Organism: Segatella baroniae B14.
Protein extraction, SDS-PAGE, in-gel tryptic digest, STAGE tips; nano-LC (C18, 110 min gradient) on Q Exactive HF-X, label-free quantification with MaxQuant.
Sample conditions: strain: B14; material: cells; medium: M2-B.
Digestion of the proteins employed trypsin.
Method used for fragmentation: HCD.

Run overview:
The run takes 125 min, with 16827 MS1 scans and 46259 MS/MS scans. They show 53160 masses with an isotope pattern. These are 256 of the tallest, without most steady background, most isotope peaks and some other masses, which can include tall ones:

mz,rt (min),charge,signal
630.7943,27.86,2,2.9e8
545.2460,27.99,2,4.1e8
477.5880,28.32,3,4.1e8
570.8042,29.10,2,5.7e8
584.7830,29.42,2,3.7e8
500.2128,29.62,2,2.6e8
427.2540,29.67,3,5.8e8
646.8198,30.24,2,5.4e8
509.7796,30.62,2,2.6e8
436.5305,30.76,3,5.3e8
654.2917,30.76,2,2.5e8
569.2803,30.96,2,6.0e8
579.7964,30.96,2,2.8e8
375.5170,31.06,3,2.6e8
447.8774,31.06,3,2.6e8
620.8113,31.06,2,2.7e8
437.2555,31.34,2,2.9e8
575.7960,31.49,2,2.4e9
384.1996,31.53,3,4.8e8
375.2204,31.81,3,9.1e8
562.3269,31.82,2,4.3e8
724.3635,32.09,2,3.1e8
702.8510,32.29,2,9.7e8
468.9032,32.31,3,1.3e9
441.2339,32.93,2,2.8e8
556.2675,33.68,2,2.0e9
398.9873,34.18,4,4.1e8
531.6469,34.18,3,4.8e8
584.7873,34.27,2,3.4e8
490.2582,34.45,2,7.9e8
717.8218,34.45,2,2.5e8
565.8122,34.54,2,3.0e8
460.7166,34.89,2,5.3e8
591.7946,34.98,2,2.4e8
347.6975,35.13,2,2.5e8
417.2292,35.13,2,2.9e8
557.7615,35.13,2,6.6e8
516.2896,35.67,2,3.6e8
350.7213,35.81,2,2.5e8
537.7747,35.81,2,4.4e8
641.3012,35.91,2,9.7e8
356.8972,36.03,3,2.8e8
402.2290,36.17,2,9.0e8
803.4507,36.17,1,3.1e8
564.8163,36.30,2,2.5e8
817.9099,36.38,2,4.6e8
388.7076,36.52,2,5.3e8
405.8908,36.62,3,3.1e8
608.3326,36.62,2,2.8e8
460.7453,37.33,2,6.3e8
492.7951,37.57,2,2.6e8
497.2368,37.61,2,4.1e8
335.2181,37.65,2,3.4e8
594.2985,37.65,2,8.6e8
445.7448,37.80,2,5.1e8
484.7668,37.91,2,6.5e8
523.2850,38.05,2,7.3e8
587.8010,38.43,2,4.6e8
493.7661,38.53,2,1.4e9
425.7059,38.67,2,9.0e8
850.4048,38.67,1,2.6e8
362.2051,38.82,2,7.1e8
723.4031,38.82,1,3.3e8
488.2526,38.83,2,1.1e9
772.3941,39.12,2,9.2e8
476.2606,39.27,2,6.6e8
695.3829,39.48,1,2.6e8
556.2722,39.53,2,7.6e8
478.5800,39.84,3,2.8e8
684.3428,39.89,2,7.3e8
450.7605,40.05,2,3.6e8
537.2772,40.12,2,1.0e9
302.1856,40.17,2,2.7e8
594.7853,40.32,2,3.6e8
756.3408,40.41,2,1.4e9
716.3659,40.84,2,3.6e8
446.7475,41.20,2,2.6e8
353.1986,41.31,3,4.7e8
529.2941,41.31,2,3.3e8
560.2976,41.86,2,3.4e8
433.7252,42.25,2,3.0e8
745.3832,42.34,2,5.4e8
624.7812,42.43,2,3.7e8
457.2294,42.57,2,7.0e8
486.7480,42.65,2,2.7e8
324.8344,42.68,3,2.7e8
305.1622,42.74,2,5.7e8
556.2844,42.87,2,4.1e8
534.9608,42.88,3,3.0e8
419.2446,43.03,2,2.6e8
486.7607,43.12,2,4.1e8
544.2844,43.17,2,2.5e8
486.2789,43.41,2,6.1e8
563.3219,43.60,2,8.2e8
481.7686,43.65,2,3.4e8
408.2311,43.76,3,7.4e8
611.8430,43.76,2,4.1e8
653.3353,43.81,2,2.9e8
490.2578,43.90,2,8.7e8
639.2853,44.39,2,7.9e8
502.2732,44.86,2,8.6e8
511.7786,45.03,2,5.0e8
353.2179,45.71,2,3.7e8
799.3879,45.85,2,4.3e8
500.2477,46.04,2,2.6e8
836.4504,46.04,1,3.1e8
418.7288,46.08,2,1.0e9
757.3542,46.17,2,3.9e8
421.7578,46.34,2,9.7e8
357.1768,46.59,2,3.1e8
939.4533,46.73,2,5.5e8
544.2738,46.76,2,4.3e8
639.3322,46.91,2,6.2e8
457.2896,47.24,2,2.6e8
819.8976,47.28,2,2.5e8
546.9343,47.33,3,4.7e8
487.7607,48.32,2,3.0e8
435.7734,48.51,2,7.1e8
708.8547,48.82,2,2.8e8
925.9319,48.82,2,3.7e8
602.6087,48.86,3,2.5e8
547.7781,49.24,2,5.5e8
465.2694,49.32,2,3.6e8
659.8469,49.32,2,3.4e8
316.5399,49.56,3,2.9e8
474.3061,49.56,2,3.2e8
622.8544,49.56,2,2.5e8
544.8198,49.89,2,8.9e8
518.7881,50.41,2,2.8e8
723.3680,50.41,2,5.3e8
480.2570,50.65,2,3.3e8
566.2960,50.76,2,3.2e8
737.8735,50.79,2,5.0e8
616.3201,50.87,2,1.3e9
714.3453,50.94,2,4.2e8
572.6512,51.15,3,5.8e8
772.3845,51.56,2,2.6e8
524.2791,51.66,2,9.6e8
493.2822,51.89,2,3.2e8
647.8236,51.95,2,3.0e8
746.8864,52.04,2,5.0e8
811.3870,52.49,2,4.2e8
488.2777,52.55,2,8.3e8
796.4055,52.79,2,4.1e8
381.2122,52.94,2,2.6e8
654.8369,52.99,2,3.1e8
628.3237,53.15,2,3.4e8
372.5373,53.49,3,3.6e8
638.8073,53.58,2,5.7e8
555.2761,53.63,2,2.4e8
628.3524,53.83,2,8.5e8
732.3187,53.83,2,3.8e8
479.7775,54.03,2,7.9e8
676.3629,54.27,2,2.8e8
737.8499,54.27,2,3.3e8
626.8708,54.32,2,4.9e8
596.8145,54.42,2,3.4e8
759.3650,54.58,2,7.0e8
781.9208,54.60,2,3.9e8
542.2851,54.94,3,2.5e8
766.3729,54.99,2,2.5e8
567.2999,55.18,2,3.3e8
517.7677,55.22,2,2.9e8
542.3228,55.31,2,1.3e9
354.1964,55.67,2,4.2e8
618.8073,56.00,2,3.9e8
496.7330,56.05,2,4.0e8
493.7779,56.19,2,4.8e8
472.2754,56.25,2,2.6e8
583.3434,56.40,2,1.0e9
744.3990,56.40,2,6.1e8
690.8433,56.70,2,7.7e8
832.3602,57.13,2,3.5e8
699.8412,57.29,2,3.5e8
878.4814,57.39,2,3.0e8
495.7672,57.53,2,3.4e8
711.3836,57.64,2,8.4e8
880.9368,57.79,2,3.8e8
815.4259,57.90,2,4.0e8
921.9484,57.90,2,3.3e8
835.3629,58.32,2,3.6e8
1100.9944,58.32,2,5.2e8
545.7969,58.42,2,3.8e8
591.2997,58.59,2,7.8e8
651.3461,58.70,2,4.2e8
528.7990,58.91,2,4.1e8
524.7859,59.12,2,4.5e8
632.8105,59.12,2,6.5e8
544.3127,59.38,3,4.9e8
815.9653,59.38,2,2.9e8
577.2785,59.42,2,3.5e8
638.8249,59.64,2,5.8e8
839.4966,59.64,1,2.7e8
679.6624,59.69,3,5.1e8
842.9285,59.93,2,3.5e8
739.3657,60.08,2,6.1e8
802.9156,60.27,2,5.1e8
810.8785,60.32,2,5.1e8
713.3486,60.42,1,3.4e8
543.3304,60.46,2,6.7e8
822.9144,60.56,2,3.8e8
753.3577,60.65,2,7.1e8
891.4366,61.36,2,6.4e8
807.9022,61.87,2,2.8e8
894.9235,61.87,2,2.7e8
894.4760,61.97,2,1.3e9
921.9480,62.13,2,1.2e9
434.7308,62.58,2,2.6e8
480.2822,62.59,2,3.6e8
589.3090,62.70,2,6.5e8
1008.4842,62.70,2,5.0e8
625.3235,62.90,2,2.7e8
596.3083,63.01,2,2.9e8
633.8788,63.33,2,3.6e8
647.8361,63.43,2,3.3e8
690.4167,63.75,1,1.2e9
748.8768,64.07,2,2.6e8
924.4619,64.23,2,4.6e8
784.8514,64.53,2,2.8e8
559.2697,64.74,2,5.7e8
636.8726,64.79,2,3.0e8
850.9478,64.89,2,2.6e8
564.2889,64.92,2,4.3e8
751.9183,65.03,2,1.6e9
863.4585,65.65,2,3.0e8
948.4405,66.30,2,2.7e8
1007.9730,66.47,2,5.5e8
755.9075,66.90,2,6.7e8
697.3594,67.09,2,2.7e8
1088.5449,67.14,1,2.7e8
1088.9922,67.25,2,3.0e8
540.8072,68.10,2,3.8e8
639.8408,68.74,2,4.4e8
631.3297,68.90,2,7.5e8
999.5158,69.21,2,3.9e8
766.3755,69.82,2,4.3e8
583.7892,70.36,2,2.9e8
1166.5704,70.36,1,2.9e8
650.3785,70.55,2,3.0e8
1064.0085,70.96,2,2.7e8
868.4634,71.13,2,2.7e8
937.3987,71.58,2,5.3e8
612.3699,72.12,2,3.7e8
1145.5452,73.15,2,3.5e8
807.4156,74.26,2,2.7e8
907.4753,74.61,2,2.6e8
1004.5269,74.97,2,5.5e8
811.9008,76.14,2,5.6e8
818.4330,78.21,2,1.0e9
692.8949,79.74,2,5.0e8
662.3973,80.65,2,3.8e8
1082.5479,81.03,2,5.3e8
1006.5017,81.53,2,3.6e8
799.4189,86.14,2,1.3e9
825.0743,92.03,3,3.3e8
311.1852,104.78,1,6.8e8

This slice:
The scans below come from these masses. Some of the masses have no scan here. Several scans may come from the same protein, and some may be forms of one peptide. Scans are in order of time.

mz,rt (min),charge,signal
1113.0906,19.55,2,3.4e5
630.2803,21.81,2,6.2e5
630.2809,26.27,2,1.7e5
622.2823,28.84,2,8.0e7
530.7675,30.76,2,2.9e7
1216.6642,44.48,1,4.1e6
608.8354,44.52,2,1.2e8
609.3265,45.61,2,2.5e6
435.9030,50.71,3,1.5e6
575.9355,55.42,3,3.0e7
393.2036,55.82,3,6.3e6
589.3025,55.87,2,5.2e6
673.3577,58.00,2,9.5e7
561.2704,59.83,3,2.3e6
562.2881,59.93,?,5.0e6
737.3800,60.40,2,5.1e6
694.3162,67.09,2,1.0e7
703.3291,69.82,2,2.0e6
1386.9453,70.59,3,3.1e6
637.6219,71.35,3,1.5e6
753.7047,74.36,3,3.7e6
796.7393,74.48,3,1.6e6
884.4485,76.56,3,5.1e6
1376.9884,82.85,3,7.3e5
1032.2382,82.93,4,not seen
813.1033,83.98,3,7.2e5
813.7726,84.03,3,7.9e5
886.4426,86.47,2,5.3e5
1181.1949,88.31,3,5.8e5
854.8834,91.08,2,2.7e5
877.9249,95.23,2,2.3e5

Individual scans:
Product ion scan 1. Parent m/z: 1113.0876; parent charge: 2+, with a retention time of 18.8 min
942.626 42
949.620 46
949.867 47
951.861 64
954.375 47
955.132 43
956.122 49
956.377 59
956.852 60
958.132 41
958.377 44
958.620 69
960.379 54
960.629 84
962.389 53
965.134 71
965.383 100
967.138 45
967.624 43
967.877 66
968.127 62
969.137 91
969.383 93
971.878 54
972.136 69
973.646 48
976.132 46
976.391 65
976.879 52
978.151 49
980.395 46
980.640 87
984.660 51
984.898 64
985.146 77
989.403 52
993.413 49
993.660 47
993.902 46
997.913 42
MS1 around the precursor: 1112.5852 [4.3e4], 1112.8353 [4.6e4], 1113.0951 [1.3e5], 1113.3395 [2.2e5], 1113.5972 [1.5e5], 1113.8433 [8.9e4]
Fragment ions: none
Candidates: unidentified

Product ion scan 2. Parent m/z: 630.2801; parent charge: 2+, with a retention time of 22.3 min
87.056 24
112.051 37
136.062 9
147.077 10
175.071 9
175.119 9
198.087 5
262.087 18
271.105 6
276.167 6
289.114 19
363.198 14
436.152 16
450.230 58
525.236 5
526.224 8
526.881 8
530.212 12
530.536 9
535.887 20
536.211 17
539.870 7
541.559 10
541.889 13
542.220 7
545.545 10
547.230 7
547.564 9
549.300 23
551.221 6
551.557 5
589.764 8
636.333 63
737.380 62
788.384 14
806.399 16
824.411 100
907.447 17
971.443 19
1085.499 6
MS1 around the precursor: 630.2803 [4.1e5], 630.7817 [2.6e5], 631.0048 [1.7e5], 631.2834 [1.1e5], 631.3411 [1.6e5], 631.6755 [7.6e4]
Fragment ions: 175.12: y1 +R, 276.17: y2 +T, 363.20: y3 +S, 450.23: y4 +S, 549.30: y5 +V, 636.33: y6 +S, 737.38: y7 +T, 824.41: y8 +S, 971.44: y9 +M[+15.9949], 1085.50: y10 +N, 175.07: b2 +SS, 289.11: b3 +N, 436.15: b4 +M[+15.9949], 806.40: y8-H2O, 907.45: y9-CH4SO, 271.11: b3-H2O, 147.08: a2, 262.09: int. NM[+15.9949], 87.06: N immonium
Candidates:
1) SSNM[+15.9949]STSVSSTR 99%
Source protein: Putative polysaccharide biosynthesis protein (PBR_2420, D8DUM1, Segatella baroniae)

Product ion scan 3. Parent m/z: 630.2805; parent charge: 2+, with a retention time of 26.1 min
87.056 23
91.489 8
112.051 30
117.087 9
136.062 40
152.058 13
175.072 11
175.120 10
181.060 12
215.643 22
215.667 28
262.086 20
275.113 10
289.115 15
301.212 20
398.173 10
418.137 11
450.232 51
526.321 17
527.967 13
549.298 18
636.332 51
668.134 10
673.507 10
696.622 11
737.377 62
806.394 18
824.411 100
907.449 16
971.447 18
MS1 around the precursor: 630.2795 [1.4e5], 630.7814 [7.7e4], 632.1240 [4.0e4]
Same precursor as scan 2, but 4 min later. Shared peaks include scan 2's b3, y1, y4, y5, y6, y7, y8 and y9.
Fragment ions: 175.12: y1 +R, 450.23: y4 +SST, 549.30: y5 +V, 636.33: y6 +S, 737.38: y7 +T, 824.41: y8 +S, 971.45: y9 +M[+15.9949], 175.07: b2 +SS, 289.12: b3 +N, 806.39: y8-H2O, 907.45: y9-CH4SO, 418.14: b4-H2O, 262.09: int. NM[+15.9949], 87.06: N immonium
Candidates:
1) SSNM[+15.9949]STSVSSTR 99%
Source protein: Putative polysaccharide biosynthesis protein (PBR_2420, D8DUM1, Segatella baroniae)

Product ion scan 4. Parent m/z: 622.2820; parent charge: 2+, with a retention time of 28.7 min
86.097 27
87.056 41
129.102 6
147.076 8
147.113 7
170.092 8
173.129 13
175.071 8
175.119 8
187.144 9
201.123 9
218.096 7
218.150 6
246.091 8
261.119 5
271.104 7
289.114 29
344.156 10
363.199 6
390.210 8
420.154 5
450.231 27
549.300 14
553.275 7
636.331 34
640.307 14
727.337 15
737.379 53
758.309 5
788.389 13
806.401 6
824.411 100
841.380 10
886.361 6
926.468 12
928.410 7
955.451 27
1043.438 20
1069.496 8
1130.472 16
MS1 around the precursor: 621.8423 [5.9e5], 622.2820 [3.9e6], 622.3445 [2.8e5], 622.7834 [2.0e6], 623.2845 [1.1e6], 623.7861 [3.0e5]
Relative to scan 2, this peptide measures about 16.00 Da lighter. Recurring here: scan 2's b3, y1, y3, y4, y5, y6, y7 and y8. Shifted by that mass: scan 2's b4 to 420.15, y9 to 955.45, y10 to 1069.50.
Fragment ions: 175.12: y1 +R, 363.20: y3 +ST, 450.23: y4 +S, 549.30: y5 +V, 636.33: y6 +S, 737.38: y7 +T, 824.41: y8 +S, 955.45: y9 +M, 1069.50: y10 +N, 175.07: b2 +SS, 289.11: b3 +N, 420.15: b4 +M, 806.40: y8-H2O, 271.10: b3-H2O, 147.08: a2, 261.12: a3, 218.10: int. NM-CO, 246.09: int. NM, 87.06: N immonium
Candidates:
1) SSNMSTSVSSTR 99%
Source protein: Putative polysaccharide biosynthesis protein (PBR_2420, D8DUM1, Segatella baroniae)

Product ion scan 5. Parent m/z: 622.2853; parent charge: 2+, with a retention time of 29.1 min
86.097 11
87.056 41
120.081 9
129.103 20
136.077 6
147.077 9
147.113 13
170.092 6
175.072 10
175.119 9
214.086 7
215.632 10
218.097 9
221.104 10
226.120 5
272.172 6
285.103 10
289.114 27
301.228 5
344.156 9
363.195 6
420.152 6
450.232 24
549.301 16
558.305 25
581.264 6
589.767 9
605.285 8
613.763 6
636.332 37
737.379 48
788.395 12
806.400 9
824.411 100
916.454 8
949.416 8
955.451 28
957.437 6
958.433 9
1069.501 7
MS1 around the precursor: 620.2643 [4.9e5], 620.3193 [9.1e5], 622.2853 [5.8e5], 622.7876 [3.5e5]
The same precursor as scan 4 and at about the same time. Shared peaks include scan 4's y3, y4, y5, y6, y7, y8, y9 and y10.
Fragment ions: 175.12: y1 +R, 363.20: y3 +ST, 450.23: y4 +S, 549.30: y5 +V, 636.33: y6 +S, 737.38: y7 +T, 824.41: y8 +S, 955.45: y9 +M, 1069.50: y10 +N, 175.07: b2 +SS, 289.11: b3 +N, 420.15: b4 +M, 806.40: y8-H2O, 147.08: a2, 613.76: precursor-NH3^2, 87.06: N immonium
Candidates:
1) SSNMSTSVSSTR 99%
Source protein: Putative polysaccharide biosynthesis protein (PBR_2420, D8DUM1, Segatella baroniae)

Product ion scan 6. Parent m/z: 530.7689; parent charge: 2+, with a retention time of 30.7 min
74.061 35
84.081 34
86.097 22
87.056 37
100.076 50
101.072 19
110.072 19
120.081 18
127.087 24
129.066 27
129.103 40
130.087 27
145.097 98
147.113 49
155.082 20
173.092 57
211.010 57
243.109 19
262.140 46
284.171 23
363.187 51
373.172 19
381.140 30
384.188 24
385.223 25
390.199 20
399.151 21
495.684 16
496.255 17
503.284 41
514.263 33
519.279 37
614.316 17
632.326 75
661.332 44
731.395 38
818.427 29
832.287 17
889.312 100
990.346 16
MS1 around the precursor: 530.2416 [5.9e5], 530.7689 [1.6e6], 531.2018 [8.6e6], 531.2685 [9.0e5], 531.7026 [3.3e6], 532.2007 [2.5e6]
Fragment ions: 147.11: y1 +K, 262.14: y2 +D, 390.20: y3 +Q, 503.28: y4 +L, 632.33: y5 +E, 731.40: y6 +V, 818.43: y7 +S, 129.07: b2 +AG, 243.11: b3 +N, 129.10: y1-H2O, 130.09: y1-NH3, 373.17: y3-NH3, 614.32: y5-H2O, 101.07: a2, 84.08: K-NH3 immonium, 86.10: L/I immonium, 87.06: N immonium
Candidates:
1) AGNSVELQDK 99%
Source protein: Putative polysaccharide biosynthesis protein (PBR_2420, D8DUM1, Segatella baroniae)

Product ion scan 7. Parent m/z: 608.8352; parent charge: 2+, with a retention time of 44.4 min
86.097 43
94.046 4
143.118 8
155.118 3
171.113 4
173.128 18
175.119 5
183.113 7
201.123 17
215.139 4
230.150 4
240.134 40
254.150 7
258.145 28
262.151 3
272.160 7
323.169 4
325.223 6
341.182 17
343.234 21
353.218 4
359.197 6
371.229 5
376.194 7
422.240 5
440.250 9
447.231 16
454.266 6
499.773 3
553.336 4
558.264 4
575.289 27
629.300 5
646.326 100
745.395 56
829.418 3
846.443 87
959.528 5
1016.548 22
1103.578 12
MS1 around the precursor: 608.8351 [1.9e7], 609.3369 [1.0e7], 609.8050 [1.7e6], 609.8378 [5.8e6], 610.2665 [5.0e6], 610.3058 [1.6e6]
Fragment ions: 175.12: y1 +R, 262.15: y2 +S, 376.19: y3 +N, 447.23: y4 +A, 575.29: y5 +Q, 646.33: y6 +A, 745.40: y7 +V, 846.44: y8 +T, 959.53: y9 +L, 1016.55: y10 +G, 1103.58: y11 +S, 201.12: b2 +LS, 258.15: b3 +G, 371.23: b4 +L, 558.26: y5-NH3, 629.30: y6-NH3, 829.42: y8-NH3, 499.77: y10-H2O^2, 183.11: b2-H2O, 240.13: b3-H2O, 353.22: b4-H2O, 454.27: b5-H2O, 553.34: b6-H2O, 173.13: a2, 230.15: a3, 343.23: a4, 143.12: int. GL-CO, 171.11: int. GL, 215.14: int. LT, 254.15: int. GLT-H2O, 272.16: int. GLT, 86.10: L/I immonium
Candidates:
1) LSGLTVAQANSR 99%
Source protein: Putative polysaccharide biosynthesis protein (PBR_2420, D8DUM1, Segatella baroniae)

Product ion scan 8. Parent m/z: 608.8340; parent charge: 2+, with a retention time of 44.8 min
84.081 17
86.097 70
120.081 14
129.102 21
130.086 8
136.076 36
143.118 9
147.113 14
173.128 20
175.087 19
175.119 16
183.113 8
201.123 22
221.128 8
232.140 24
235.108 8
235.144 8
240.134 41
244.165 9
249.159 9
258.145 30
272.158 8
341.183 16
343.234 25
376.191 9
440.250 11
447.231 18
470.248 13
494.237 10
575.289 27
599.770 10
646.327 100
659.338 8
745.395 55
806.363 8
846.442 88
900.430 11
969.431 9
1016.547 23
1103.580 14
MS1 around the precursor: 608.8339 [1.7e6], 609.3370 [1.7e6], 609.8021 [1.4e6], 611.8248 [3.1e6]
The same precursor as scan 7 and at about the same time. Recurring here: scan 7's y3, y4, y5, y6, y7, y8, y10 and y11.
Fragment ions: 175.12: y1 +R, 376.19: y3 +NS, 447.23: y4 +A, 575.29: y5 +Q, 646.33: y6 +A, 745.40: y7 +V, 846.44: y8 +T, 1016.55: y10 +GL, 1103.58: y11 +S, 201.12: b2 +LS, 258.15: b3 +G, 183.11: b2-H2O, 240.13: b3-H2O, 173.13: a2, 272.16: int. GLT, 86.10: L/I immonium
Candidates:
1) LSGLTVAQANSR 99%
Source protein: Putative polysaccharide biosynthesis protein (PBR_2420, D8DUM1, Segatella baroniae)

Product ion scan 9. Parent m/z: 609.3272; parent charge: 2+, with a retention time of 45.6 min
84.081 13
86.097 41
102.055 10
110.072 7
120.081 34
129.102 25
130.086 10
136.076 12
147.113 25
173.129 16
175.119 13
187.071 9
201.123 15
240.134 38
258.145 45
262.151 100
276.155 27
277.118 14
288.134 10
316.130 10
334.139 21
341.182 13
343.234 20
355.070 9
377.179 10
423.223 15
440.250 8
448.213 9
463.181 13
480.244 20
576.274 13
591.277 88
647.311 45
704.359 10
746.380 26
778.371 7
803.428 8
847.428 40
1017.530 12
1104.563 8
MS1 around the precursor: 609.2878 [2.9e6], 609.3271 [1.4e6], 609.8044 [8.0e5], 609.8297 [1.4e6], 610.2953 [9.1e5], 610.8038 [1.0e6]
Against scan 7, the neutral mass is about 0.98 Da heavier. Recurring here: scan 7's b2, b3, y1 and y2. Shifted by that mass: that scan's y3 to 377.18, y4 to 448.21, y5 to 576.27, y6 to 647.31, y7 to 746.38.
Fragment ions: 175.12: y1 +R, 262.15: y2 +S, 377.18: y3 +N[+0.9840], 448.21: y4 +A, 576.27: y5 +Q, 647.31: y6 +A, 746.38: y7 +V, 847.43: y8 +T, 1017.53: y10 +GL, 1104.56: y11 +S, 201.12: b2 +LS, 258.15: b3 +G, 240.13: b3-H2O, 173.13: a2, 187.07: int. AN[+0.9840], 86.10: L/I immonium
Candidates:
1) LSGLTVAQAN[+0.9840]SR 99%
Source protein: Putative polysaccharide biosynthesis protein (PBR_2420, D8DUM1, Segatella baroniae)

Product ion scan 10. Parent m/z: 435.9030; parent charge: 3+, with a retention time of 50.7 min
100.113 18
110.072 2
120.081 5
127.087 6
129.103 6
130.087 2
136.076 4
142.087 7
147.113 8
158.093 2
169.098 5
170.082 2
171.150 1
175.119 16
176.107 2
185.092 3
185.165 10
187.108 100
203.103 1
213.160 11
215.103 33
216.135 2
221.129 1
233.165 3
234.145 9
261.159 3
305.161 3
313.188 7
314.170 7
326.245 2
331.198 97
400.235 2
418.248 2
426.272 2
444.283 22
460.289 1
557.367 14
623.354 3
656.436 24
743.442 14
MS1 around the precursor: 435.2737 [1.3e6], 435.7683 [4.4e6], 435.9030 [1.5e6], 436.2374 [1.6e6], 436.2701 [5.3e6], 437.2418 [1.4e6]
Fragment ions: 147.11: y1 +K, 234.15: y2 +S, 129.10: y1-H2O, 130.09: y1-NH3, 216.14: y2-H2O, 110.07: H immonium, 120.08: F immonium
Candidates:
1) KIFGHDIFNSK 60%
Source protein: Putative polysaccharide biosynthesis protein (PBR_2420, D8DUM1, Segatella baroniae), if the peptide is right

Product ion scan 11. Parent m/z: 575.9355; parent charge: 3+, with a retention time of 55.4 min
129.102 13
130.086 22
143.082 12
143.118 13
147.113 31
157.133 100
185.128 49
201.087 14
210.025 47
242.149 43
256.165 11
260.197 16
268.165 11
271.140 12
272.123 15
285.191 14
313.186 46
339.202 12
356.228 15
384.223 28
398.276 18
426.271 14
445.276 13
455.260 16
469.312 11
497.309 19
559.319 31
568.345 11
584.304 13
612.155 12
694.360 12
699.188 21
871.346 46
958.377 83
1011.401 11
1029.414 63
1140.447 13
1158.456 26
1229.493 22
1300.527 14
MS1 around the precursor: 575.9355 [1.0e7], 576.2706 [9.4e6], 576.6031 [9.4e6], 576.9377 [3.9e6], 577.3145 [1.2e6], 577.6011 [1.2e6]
Fragment ions: none
Candidates: unknown

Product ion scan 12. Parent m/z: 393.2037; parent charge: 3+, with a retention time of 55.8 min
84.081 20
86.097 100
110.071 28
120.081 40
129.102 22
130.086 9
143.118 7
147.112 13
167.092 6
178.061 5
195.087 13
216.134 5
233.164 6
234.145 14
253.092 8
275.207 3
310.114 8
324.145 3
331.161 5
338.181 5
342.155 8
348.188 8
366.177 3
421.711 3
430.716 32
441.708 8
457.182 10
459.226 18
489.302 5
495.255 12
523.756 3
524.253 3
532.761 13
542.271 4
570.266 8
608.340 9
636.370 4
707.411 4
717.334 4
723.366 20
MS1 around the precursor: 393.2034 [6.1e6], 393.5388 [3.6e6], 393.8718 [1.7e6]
Fragment ions: 147.11: y1 +K, 234.15: y2 +S, 348.19: y3 +N, 495.26: y4 +F, 608.34: y5 +I, 723.37: y6 +D, 430.72: y7^2 +H, 459.23: y8^2 +G, 532.76: y9^2 +F, 570.27: b5, 129.10: y1-H2O, 130.09: y1-NH3, 216.13: y2-H2O, 331.16: y3-NH3, 421.71: y7-H2O^2, 523.76: y9-H2O^2, 524.25: y9-NH3^2, 233.16: a2, 542.27: a5, 167.09: int. GH-CO, 195.09: int. GH, 253.09: int. HD, 310.11: int. GHD, 342.16: int. FGH, 366.18: int. HDI, 457.18: int. FGHD, 84.08: K-NH3 immonium, 86.10: L/I immonium, 110.07: H immonium, 120.08: F immonium
Candidates:
1) IFGHDIFNSK 99%
Source protein: Putative polysaccharide biosynthesis protein (PBR_2420, D8DUM1, Segatella baroniae)

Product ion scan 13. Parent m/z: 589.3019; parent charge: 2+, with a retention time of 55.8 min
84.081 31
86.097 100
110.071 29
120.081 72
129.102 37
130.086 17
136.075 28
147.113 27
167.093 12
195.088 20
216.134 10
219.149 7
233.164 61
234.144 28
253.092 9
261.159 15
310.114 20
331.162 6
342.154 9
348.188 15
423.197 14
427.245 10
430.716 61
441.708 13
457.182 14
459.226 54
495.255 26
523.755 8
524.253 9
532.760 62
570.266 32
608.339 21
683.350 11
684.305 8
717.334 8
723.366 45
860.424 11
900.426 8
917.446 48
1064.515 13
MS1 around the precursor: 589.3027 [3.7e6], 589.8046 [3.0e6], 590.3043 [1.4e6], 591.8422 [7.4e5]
Same neutral mass as scan 12, in a different charge state and at about the same time. Recurring here: that scan's y2, y3, y4, y5, y6, y7^2, y8^2 and y9^2.
Fragment ions: 147.11: y1 +K, 234.14: y2 +S, 348.19: y3 +N, 495.26: y4 +F, 608.34: y5 +I, 723.37: y6 +D, 860.42: y7 +H, 430.72: y7^2, 917.45: y8 +G, 459.23: y8^2, 1064.52: y9 +F, 532.76: y9^2, 261.16: b2 +IF, 570.27: b5 +GHD, 683.35: b6 +I, 129.10: y1-H2O, 130.09: y1-NH3, 216.13: y2-H2O, 331.16: y3-NH3, 900.43: y8-NH3, 523.76: y9-H2O^2, 524.25: y9-NH3^2, 233.16: a2, 167.09: int. GH-CO, 195.09: int. GH, 253.09: int. HD, 310.11: int. GHD, 342.15: int. FGH, 423.20: int. GHDI, 457.18: int. FGHD, 84.08: K-NH3 immonium, 86.10: L/I immonium, 110.07: H immonium, 120.08: F immonium
Candidates:
1) IFGHDIFNSK 99%
Source protein: Putative polysaccharide biosynthesis protein (PBR_2420, D8DUM1, Segatella baroniae)

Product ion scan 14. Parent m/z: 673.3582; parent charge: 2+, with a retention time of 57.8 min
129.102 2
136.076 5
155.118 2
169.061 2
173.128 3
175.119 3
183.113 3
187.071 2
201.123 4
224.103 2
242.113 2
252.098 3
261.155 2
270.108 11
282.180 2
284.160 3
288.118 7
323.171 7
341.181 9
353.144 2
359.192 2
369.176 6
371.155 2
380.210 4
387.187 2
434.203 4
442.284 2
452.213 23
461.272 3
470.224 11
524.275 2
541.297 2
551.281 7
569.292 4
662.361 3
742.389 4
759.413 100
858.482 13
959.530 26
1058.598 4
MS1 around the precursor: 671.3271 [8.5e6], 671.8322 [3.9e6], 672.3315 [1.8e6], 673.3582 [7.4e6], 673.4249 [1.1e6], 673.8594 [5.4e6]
Fragment ions: 175.12: y1 +R, 662.36: y6, 759.41: y7 +P, 380.21: y7^2, 858.48: y8 +V, 959.53: y9 +T, 1058.60: y10 +V, 187.07: b2 +EG, 288.12: b3 +T, 387.19: b4 +V, 323.17: y6-NH3^2, 742.39: y7-NH3, 169.06: b2-H2O, 270.11: b3-H2O, 369.18: b4-H2O, 470.22: b5-H2O, 569.29: b6-H2O, 359.19: a4, 173.13: int. TV-CO, 183.11: int. TV-H2O, 201.12: int. TV, 136.08: Y immonium
Candidates:
1) EGTVTVPGYGPIR 99%
Source protein: Putative polysaccharide biosynthesis protein (PBR_2420, D8DUM1, Segatella baroniae)

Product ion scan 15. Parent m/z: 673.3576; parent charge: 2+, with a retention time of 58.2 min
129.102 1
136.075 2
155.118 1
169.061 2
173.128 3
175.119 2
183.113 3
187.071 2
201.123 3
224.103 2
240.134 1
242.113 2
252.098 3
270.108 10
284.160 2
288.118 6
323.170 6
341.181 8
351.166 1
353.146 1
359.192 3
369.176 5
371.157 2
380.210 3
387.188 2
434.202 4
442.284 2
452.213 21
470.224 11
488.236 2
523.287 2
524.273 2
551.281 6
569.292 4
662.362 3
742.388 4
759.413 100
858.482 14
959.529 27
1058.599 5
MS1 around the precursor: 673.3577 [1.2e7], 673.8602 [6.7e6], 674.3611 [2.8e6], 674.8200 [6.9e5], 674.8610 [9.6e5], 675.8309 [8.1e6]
Same precursor as scan 14 and at about the same time. The peaks in common include scan 14's b4, y1, y6, y7, y7^2, y8, y9 and y10.
Fragment ions: 175.12: y1 +R, 662.36: y6, 759.41: y7 +P, 380.21: y7^2, 858.48: y8 +V, 959.53: y9 +T, 1058.60: y10 +V, 187.07: b2 +EG, 288.12: b3 +T, 387.19: b4 +V, 488.24: b5 +T, 323.17: y6-NH3^2, 742.39: y7-NH3, 169.06: b2-H2O, 270.11: b3-H2O, 369.18: b4-H2O, 470.22: b5-H2O, 569.29: b6-H2O, 359.19: a4, 173.13: int. TV-CO, 183.11: int. TV-H2O, 201.12: int. TV, 136.08: Y immonium
Candidates:
1) EGTVTVPGYGPIR 99%
Source protein: Putative polysaccharide biosynthesis protein (PBR_2420, D8DUM1, Segatella baroniae)

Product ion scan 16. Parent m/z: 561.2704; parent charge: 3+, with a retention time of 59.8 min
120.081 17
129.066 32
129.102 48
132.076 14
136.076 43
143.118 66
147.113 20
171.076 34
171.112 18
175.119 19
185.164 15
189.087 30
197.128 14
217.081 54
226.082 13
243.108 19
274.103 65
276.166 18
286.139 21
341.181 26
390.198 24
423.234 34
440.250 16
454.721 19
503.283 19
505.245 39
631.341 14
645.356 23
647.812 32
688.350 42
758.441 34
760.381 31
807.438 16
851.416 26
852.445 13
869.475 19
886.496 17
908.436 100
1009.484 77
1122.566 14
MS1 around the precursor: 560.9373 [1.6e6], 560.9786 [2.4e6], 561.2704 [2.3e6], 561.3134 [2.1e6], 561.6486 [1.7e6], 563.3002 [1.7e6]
Fragment ions: none
Candidates: no confident match

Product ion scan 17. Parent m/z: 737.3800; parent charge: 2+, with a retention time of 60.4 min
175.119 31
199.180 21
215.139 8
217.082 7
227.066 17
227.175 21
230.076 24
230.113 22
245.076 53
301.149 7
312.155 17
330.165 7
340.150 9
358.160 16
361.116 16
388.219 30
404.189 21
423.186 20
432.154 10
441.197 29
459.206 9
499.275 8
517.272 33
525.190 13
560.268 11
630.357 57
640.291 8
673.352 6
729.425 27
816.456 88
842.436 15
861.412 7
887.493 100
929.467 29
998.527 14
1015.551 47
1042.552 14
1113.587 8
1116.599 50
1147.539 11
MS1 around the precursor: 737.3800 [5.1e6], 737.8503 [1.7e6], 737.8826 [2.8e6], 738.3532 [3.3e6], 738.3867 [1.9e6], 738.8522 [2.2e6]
Fragment ions: 175.12: y1 +R, 404.19: y3 +ND, 517.27: y4 +L, 630.36: y5 +L, 729.43: y6 +V, 816.46: y7 +S, 887.49: y8 +A, 1015.55: y9 +Q, 1116.60: y10 +T, 245.08: b2 +ED, 358.16: b3 +I, 459.21: b4 +T, 998.53: y9-NH3, 499.28: y9-H2O^2, 227.07: b2-H2O, 340.15: b3-H2O, 441.20: b4-H2O, 640.29: b6-H2O, 217.08: a2, 330.17: a3, 199.18: int. LL-CO, 215.14: int. IT, 227.18: int. LL, 230.08: int. ND, 230.11: int. TQ, 301.15: int. TQA
Candidates:
1) EDITQASVLLNDR 99%
Source protein: Putative lipoprotein (PBR_1564, D8DU04, Segatella baroniae)

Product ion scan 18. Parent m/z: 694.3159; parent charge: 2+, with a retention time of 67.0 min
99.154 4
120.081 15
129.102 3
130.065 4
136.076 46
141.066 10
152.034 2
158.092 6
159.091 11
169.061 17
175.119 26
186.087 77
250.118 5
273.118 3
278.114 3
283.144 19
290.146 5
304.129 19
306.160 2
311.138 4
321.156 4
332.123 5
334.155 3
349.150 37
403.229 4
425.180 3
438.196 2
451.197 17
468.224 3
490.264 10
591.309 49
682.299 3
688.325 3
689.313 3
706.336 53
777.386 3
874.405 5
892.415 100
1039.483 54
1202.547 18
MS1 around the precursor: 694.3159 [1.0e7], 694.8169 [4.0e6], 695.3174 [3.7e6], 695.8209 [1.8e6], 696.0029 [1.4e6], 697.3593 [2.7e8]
Fragment ions: 175.12: y1 +R, 290.15: y2 +D, 403.23: y3 +I, 490.26: y4 +S, 591.31: y5 +T, 706.34: y6 +D, 892.42: y7 +W, 1039.48: y8 +F, 1202.55: y9 +Y, 186.09: b2 +AN, 349.15: b3 +Y, 682.30: b5 +FW, 273.12: y2-NH3, 688.33: y6-H2O, 689.31: y6-NH3, 874.41: y7-H2O, 438.20: y7-NH3^2, 169.06: b2-NH3, 332.12: b3-NH3, 158.09: a2, 321.16: a3, 250.12: int. NY-CO, 278.11: int. NY, 283.14: int. YF-CO, 306.16: int. FW-CO, 311.14: int. YF, 334.16: int. FW, 425.18: int. NYF, 120.08: F immonium, 136.08: Y immonium, 159.09: W immonium
Candidates:
1) ANYFWDTSIDR 99%
Source protein: Putative lipoprotein (PBR_1564, D8DU04, Segatella baroniae)

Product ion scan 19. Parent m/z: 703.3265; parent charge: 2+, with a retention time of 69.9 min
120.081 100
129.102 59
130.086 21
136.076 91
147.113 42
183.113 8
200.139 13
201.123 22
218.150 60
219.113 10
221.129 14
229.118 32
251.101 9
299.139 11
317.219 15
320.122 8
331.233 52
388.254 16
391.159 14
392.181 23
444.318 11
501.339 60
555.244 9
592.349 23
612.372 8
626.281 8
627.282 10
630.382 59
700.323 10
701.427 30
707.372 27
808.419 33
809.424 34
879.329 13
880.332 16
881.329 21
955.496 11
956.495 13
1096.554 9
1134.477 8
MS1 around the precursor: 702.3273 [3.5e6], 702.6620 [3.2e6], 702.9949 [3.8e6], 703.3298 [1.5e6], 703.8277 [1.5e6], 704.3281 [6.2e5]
Fragment ions: none
Candidates: unidentified

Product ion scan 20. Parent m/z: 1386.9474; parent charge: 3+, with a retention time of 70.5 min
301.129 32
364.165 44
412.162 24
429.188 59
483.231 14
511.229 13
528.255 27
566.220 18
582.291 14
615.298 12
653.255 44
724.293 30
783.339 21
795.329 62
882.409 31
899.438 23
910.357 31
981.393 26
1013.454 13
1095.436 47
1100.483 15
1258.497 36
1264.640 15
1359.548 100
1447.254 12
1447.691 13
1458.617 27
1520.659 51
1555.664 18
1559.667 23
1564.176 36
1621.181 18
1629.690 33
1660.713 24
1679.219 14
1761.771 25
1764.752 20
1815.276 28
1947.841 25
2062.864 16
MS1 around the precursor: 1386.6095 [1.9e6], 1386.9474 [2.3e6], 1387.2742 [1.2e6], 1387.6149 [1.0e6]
Fragment ions: none
Candidates: unidentified

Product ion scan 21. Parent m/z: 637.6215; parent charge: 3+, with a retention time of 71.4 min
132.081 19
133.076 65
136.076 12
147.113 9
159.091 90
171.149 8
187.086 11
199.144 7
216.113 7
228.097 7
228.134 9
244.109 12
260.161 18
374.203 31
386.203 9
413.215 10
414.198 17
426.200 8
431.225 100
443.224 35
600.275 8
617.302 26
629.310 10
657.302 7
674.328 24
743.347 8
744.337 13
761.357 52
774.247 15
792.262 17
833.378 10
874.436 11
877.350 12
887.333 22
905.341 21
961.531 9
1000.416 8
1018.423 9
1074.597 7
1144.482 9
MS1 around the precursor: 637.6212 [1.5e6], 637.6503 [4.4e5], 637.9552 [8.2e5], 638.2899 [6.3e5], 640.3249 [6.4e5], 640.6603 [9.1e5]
Fragment ions: none
Candidates: unknown

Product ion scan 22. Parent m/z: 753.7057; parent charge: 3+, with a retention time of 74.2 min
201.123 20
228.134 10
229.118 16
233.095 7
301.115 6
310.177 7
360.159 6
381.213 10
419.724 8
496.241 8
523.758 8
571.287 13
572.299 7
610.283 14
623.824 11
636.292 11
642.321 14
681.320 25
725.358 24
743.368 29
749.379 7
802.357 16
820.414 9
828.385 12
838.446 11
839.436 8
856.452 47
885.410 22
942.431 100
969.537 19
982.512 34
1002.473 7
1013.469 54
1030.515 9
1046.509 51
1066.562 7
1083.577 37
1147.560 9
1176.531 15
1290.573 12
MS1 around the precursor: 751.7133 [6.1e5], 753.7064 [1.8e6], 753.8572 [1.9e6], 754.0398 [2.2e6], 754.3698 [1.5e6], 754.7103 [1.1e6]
Fragment ions: 310.18: y2 +YK, 381.21: y3 +A, 496.24: y4 +D, 610.28: y5 +N, 681.32: y6 +A, 828.39: y7 +F, 885.41: y8 +G, 942.43: y9 +G, 1013.47: y10 +A, 1176.53: y11 +Y, 1290.57: y12 +N, 571.29: b5, 642.32: b6 +A, 743.37: b7 +T, 856.45: b8 +I, 969.54: b9 +L, 1083.58: b10 +N, 623.82: b11^2 +Y, 725.36: b7-H2O, 838.45: b8-H2O, 419.72: b8-H2O^2, 1066.56: b10-NH3, 228.13: int. LN, 301.12: int. AND
Candidates:
1) KNDNVATILNYAGGFANDAYK 99%
Source protein: Putative polysaccharide biosynthesis protein (PBR_2420, D8DUM1, Segatella baroniae)
Likely co-fragmented peptide: DLMTPEALWAM[+15.9949]GR (2+, m/z 753.86): 229.12: b2, 360.16: b3, 636.29: y5, 749.38: y6, 820.41: y7, 1046.51: y9, 1147.56: y10

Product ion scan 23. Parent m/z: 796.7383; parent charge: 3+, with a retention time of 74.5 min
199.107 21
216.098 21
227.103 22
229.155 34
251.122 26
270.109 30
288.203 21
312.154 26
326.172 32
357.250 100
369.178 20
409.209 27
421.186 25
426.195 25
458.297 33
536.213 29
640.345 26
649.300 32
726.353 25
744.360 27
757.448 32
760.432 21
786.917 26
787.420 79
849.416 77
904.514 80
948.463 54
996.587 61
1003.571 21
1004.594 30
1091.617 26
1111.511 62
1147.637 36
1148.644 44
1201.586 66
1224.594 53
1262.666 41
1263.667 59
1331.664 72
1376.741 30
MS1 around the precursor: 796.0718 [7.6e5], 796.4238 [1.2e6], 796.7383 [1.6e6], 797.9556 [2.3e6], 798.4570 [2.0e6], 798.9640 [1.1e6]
Fragment ions: none
Candidates: unassigned
Part of the spectrum fits: AM[+15.9949]PEVTVPTIPANTVSILDC[+57.0215]GGK (3+, m/z 796.07): 421.19: y4, 536.21: y5, 649.30: y6, 744.36: b7, 849.42: y8, 1331.66: y13

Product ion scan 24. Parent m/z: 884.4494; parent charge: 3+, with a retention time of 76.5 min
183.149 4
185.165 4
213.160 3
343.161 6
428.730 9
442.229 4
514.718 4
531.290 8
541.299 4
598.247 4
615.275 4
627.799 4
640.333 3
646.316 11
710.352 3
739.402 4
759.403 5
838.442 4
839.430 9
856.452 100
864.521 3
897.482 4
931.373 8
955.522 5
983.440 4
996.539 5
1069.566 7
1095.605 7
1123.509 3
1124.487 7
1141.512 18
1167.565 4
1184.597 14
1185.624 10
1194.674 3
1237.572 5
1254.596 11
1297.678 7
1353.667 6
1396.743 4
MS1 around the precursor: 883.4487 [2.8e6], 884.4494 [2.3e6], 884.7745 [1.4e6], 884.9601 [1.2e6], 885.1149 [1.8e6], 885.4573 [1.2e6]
Fragment ions: none
Candidates: unknown

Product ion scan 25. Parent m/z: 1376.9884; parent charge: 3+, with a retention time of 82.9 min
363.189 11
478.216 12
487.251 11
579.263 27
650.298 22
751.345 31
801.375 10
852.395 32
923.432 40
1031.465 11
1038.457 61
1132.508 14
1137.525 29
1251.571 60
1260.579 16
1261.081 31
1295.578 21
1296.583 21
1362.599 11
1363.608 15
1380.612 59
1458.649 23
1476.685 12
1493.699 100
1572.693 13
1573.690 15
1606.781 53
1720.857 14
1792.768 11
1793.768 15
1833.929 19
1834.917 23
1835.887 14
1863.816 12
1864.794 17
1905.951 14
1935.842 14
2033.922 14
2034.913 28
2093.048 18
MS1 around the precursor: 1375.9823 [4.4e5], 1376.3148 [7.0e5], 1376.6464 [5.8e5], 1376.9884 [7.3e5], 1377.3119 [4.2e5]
Fragment ions: 363.19: y3 +SEK, 478.22: y4 +D, 579.26: y5 +T, 650.30: y6 +A, 751.35: y7 +T, 852.40: y8 +T, 923.43: y9 +A, 1038.46: y10 +D, 1137.53: y11 +V, 1251.57: y12 +N, 1380.61: y13 +E, 1493.70: y14 +L, 1606.78: y15 +I, 1833.93: y17 +NL, 2093.05: y20 +STA, 801.38: b7, 1031.47: b9 +ET, 1132.51: b10 +T, 1295.58: b11 +Y, 1458.65: b12 +Y, 1572.69: b13 +N, 1792.77: b15 +GY, 1863.82: b16 +A, 2033.92: b18 +AV, 1260.58: b23^2, 1362.60: y13-H2O, 1476.69: y14-NH3, 1261.08: b23^2+i, 1296.58: b11+i, 1363.61: y13-H2O+i, 1573.69: b13+i, 1793.77: b15+i, 1834.92: y17+i, 2034.91: b18+i
Candidates:
1) IKENNSDETTYYNGYAAVSTANLILENVDATTATDSEK with an M+3 precursor 85%
2) IKENNSDETTYYN[+0.9840]GYAAVSTANLILENVDATTATDSEK with an M+2 precursor 10%
The extra dalton could be deamidation or an isotope peak.
Source protein: Putative lipoprotein (PBR_1564, D8DU04, Segatella baroniae)

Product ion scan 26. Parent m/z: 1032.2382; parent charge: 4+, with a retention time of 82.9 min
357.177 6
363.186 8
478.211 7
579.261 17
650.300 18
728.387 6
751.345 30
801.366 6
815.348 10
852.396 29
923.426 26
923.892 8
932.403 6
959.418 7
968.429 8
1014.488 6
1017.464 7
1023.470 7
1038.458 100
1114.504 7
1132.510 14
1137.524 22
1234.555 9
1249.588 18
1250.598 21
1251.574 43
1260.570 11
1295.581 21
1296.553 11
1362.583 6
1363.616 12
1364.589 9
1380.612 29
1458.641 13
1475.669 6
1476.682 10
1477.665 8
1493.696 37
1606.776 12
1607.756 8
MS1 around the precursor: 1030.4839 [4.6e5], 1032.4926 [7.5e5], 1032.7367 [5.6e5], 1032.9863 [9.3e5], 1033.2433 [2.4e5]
Fragment ions: 363.19: y3 +SEK, 478.21: y4 +D, 579.26: y5 +T, 650.30: y6 +A, 751.35: y7 +T, 852.40: y8 +T, 923.43: y9 +A, 1038.46: y10 +D, 1137.52: y11 +V, 1251.57: y12 +N, 1380.61: y13 +E, 1493.70: y14 +L, 1606.78: y15 +I, 801.37: b7, 1132.51: b10 +ETT, 1295.58: b11 +Y, 1458.64: b12 +Y, 815.35: b14^2 +NG, 932.40: b16^2 +YA, 1017.46: b18^2 +AV, 1260.57: b23^2, 1234.56: y12-NH3, 1362.58: y13-H2O, 1475.67: y14-H2O, 1476.68: y14-NH3, 1114.50: b10-H2O, 923.89: b16-NH3^2, 959.42: b17-NH3^2, 357.18: int. LEN
Candidates:
1) IKENNSDETTYYNGYAAVSTANLILENVDATTATDSEK 99%
Source protein: Putative lipoprotein (PBR_1564, D8DU04, Segatella baroniae)

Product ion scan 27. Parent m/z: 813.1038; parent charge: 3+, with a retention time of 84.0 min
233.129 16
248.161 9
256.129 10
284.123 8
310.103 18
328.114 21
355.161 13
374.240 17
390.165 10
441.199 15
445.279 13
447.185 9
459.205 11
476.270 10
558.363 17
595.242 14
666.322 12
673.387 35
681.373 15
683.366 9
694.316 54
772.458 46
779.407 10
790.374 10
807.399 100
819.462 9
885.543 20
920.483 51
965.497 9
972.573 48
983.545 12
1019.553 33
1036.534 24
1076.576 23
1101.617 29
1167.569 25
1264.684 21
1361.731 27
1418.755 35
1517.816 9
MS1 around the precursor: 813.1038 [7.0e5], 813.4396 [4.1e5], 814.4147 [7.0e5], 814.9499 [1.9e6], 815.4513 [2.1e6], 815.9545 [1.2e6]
Fragment ions: 374.24: y4, 445.28: y5 +A, 558.36: y6 +I, 673.39: y7 +D, 772.46: y8 +V, 885.54: y9 +L, 972.57: y10 +S, 1101.62: y11 +E, 1264.68: y12 +Y, 1361.73: y13 +P, 681.37: y13^2, 1418.76: y14 +G, 1517.82: y15 +V, 595.24: b5, 694.32: b6 +V, 807.40: b7 +I, 920.48: b8 +I, 1019.55: b9 +V, 1076.58: b10 +G, 790.37: b7-NH3, 666.32: a6, 779.41: a7, 390.17: int. PYE, 447.19: int. GPYE
Candidates:
1) LHDNDVIIVGPYESLVDIAGAVK 99%
Source protein: Putative polysaccharide biosynthesis protein (PBR_2420, D8DUM1, Segatella baroniae)

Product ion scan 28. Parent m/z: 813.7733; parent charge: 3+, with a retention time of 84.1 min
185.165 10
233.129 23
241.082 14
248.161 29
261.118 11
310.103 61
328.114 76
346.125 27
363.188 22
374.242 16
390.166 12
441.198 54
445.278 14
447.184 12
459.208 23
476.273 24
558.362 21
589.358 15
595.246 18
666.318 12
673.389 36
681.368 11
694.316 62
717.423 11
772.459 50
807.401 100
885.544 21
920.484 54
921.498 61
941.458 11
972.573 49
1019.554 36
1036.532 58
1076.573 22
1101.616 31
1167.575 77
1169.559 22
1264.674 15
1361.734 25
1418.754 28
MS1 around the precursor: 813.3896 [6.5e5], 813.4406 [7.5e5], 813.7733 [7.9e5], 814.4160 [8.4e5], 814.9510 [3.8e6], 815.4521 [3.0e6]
Fragment ions: 374.24: y4, 445.28: y5 +A, 558.36: y6 +I, 673.39: y7 +D, 772.46: y8 +V, 885.54: y9 +L, 972.57: y10 +S, 1101.62: y11 +E, 1264.67: y12 +Y, 1361.73: y13 +P, 681.37: y13^2, 1418.75: y14 +G, 595.25: b5, 694.32: b6 +V, 807.40: b7 +I, 920.48: b8 +I, 1019.55: b9 +V, 1076.57: b10 +G, 666.32: a6, 390.17: int. PYE, 447.18: int. GPYE
Candidates:
1) LHDNDVIIVGPYESLVDIAGAVK with an M+2 precursor 99%
Source protein: Putative polysaccharide biosynthesis protein (PBR_2420, D8DUM1, Segatella baroniae)

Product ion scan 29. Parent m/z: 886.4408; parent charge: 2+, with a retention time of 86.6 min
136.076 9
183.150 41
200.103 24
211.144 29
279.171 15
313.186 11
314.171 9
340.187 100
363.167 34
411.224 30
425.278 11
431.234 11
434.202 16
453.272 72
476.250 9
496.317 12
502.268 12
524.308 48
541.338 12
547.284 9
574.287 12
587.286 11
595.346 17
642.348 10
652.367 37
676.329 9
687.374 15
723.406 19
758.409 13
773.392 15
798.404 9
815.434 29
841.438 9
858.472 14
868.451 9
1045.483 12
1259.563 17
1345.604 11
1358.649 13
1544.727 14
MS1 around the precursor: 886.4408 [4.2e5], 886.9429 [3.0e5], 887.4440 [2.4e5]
Fragment ions: 1045.48: y8, 1259.56: y10 +DV, 1358.65: y11 +V, 1544.73: y13 +SV, 136.08: Y immonium
Candidates:
1) QVSVVDVYEYIMNGR 90%
Source protein: Putative polysaccharide biosynthesis protein (PBR_2420, D8DUM1, Segatella baroniae)

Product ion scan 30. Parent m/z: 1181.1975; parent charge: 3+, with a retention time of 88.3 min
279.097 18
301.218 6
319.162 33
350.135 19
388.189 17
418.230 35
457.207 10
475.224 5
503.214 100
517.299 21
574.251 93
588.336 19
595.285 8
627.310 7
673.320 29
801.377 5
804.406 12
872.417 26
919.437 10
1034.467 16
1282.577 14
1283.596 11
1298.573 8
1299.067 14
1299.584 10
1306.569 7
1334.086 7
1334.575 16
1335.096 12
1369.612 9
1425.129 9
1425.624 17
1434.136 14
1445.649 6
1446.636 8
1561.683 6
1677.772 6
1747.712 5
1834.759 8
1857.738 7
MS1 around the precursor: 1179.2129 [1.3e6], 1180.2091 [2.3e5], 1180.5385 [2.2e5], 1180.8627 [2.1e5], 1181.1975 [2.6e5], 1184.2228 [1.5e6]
Fragment ions: none
Candidates: none found

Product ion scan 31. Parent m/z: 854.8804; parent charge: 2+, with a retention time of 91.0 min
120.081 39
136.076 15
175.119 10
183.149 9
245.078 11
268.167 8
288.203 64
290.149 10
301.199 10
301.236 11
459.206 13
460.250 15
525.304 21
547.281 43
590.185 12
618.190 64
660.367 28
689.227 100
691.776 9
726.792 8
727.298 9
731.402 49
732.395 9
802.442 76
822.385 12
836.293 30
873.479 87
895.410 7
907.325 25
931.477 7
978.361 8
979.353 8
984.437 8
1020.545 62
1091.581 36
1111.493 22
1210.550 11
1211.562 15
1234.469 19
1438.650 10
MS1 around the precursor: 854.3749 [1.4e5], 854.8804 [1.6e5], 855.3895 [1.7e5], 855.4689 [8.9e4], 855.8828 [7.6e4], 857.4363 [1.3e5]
Fragment ions: none
Candidates: no reliable match

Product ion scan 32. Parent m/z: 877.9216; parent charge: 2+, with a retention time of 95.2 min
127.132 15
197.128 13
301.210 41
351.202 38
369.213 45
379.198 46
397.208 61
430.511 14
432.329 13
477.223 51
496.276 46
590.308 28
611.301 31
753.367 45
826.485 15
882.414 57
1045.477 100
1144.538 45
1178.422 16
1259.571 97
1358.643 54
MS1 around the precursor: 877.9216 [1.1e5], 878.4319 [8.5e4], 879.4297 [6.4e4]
Against scan 29, the neutral mass is about 17.04 Da lighter. The peaks in common include scan 29's y8, y10 and y11.
Fragment ions: 477.22: y4, 590.31: y5 +I, 753.37: y6 +Y, 882.41: y7 +E, 1045.48: y8 +Y, 1144.54: y9 +V, 1259.57: y10 +D, 1358.64: y11 +V, 397.21: b4, 496.28: b5 +V, 611.30: b6 +D, 379.20: b4-H2O, 369.21: a4
Candidates:
1) [-17.0265]-QVSVVDVYEYIMNGR 99%
Source protein: Putative polysaccharide biosynthesis protein (PBR_2420, D8DUM1, Segatella baroniae)

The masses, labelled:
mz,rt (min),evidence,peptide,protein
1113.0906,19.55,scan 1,unknown,-
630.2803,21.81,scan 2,SSNM[+15.9949]STSVSSTR,Putative polysaccharide biosynthesis protein (D8DUM1)
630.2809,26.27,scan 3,SSNM[+15.9949]STSVSSTR,Putative polysaccharide biosynthesis protein (D8DUM1)
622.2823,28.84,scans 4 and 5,SSNMSTSVSSTR,Putative polysaccharide biosynthesis protein (D8DUM1)
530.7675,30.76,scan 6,AGNSVELQDK,Putative polysaccharide biosynthesis protein (D8DUM1)
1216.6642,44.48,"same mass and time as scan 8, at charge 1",LSGLTVAQANSR,Putative polysaccharide biosynthesis protein (D8DUM1)
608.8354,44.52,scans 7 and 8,LSGLTVAQANSR,Putative polysaccharide biosynthesis protein (D8DUM1)
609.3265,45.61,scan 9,LSGLTVAQAN[+0.9840]SR,Putative polysaccharide biosynthesis protein (D8DUM1)
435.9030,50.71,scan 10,KIFGHDIFNSK (uncertain),"Putative polysaccharide biosynthesis protein (D8DUM1), if the peptide is right"
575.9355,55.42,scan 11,unknown,-
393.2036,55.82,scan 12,IFGHDIFNSK,Putative polysaccharide biosynthesis protein (D8DUM1)
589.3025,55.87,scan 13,IFGHDIFNSK,Putative polysaccharide biosynthesis protein (D8DUM1)
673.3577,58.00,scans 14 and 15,EGTVTVPGYGPIR,Putative polysaccharide biosynthesis protein (D8DUM1)
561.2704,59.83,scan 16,unknown,-
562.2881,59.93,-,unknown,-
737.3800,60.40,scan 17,EDITQASVLLNDR,Putative lipoprotein (D8DU04)
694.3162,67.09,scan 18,ANYFWDTSIDR,Putative lipoprotein (D8DU04)
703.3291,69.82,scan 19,unknown,-
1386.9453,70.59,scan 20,unknown,-
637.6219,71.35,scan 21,unknown,-
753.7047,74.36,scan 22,KNDNVATILNYAGGFANDAYK,Putative polysaccharide biosynthesis protein (D8DUM1)
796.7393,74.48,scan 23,unknown,-
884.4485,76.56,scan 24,unknown,-
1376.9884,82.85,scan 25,IKENNSDETTYYNGYAAVSTANLILENVDATTATDSEK with an M+3 precursor,Putative lipoprotein (D8DU04)
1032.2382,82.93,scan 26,IKENNSDETTYYNGYAAVSTANLILENVDATTATDSEK,Putative lipoprotein (D8DU04)
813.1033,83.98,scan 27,LHDNDVIIVGPYESLVDIAGAVK,Putative polysaccharide biosynthesis protein (D8DUM1)
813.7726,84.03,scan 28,LHDNDVIIVGPYESLVDIAGAVK with an M+2 precursor,Putative polysaccharide biosynthesis protein (D8DUM1)
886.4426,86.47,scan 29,QVSVVDVYEYIMNGR,Putative polysaccharide biosynthesis protein (D8DUM1)
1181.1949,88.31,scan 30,unknown,-
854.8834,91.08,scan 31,unknown,-
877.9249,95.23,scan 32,[-17.0265]-QVSVVDVYEYIMNGR,Putative polysaccharide biosynthesis protein (D8DUM1)

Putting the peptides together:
- Scans 2, 3, 4, 5, 6, 7, 8, 9, 12, 13, 14, 15, 22, 27, 28, 29 and 32: 8 peptides of Putative polysaccharide biosynthesis protein (PBR_2420, D8DUM1, Segatella baroniae). These scans cover residues 42-51, 77-86, 129-153, 164-175, 226-240, 247-269 and 278-298 of its 750 residues. Scan 10 may belong here too.
- Scans 17, 18, 25 and 26: 3 peptides of Putative lipoprotein (PBR_1564, D8DU04, Segatella baroniae). These scans cover residues 55-67 and 82-130 of its 151 residues.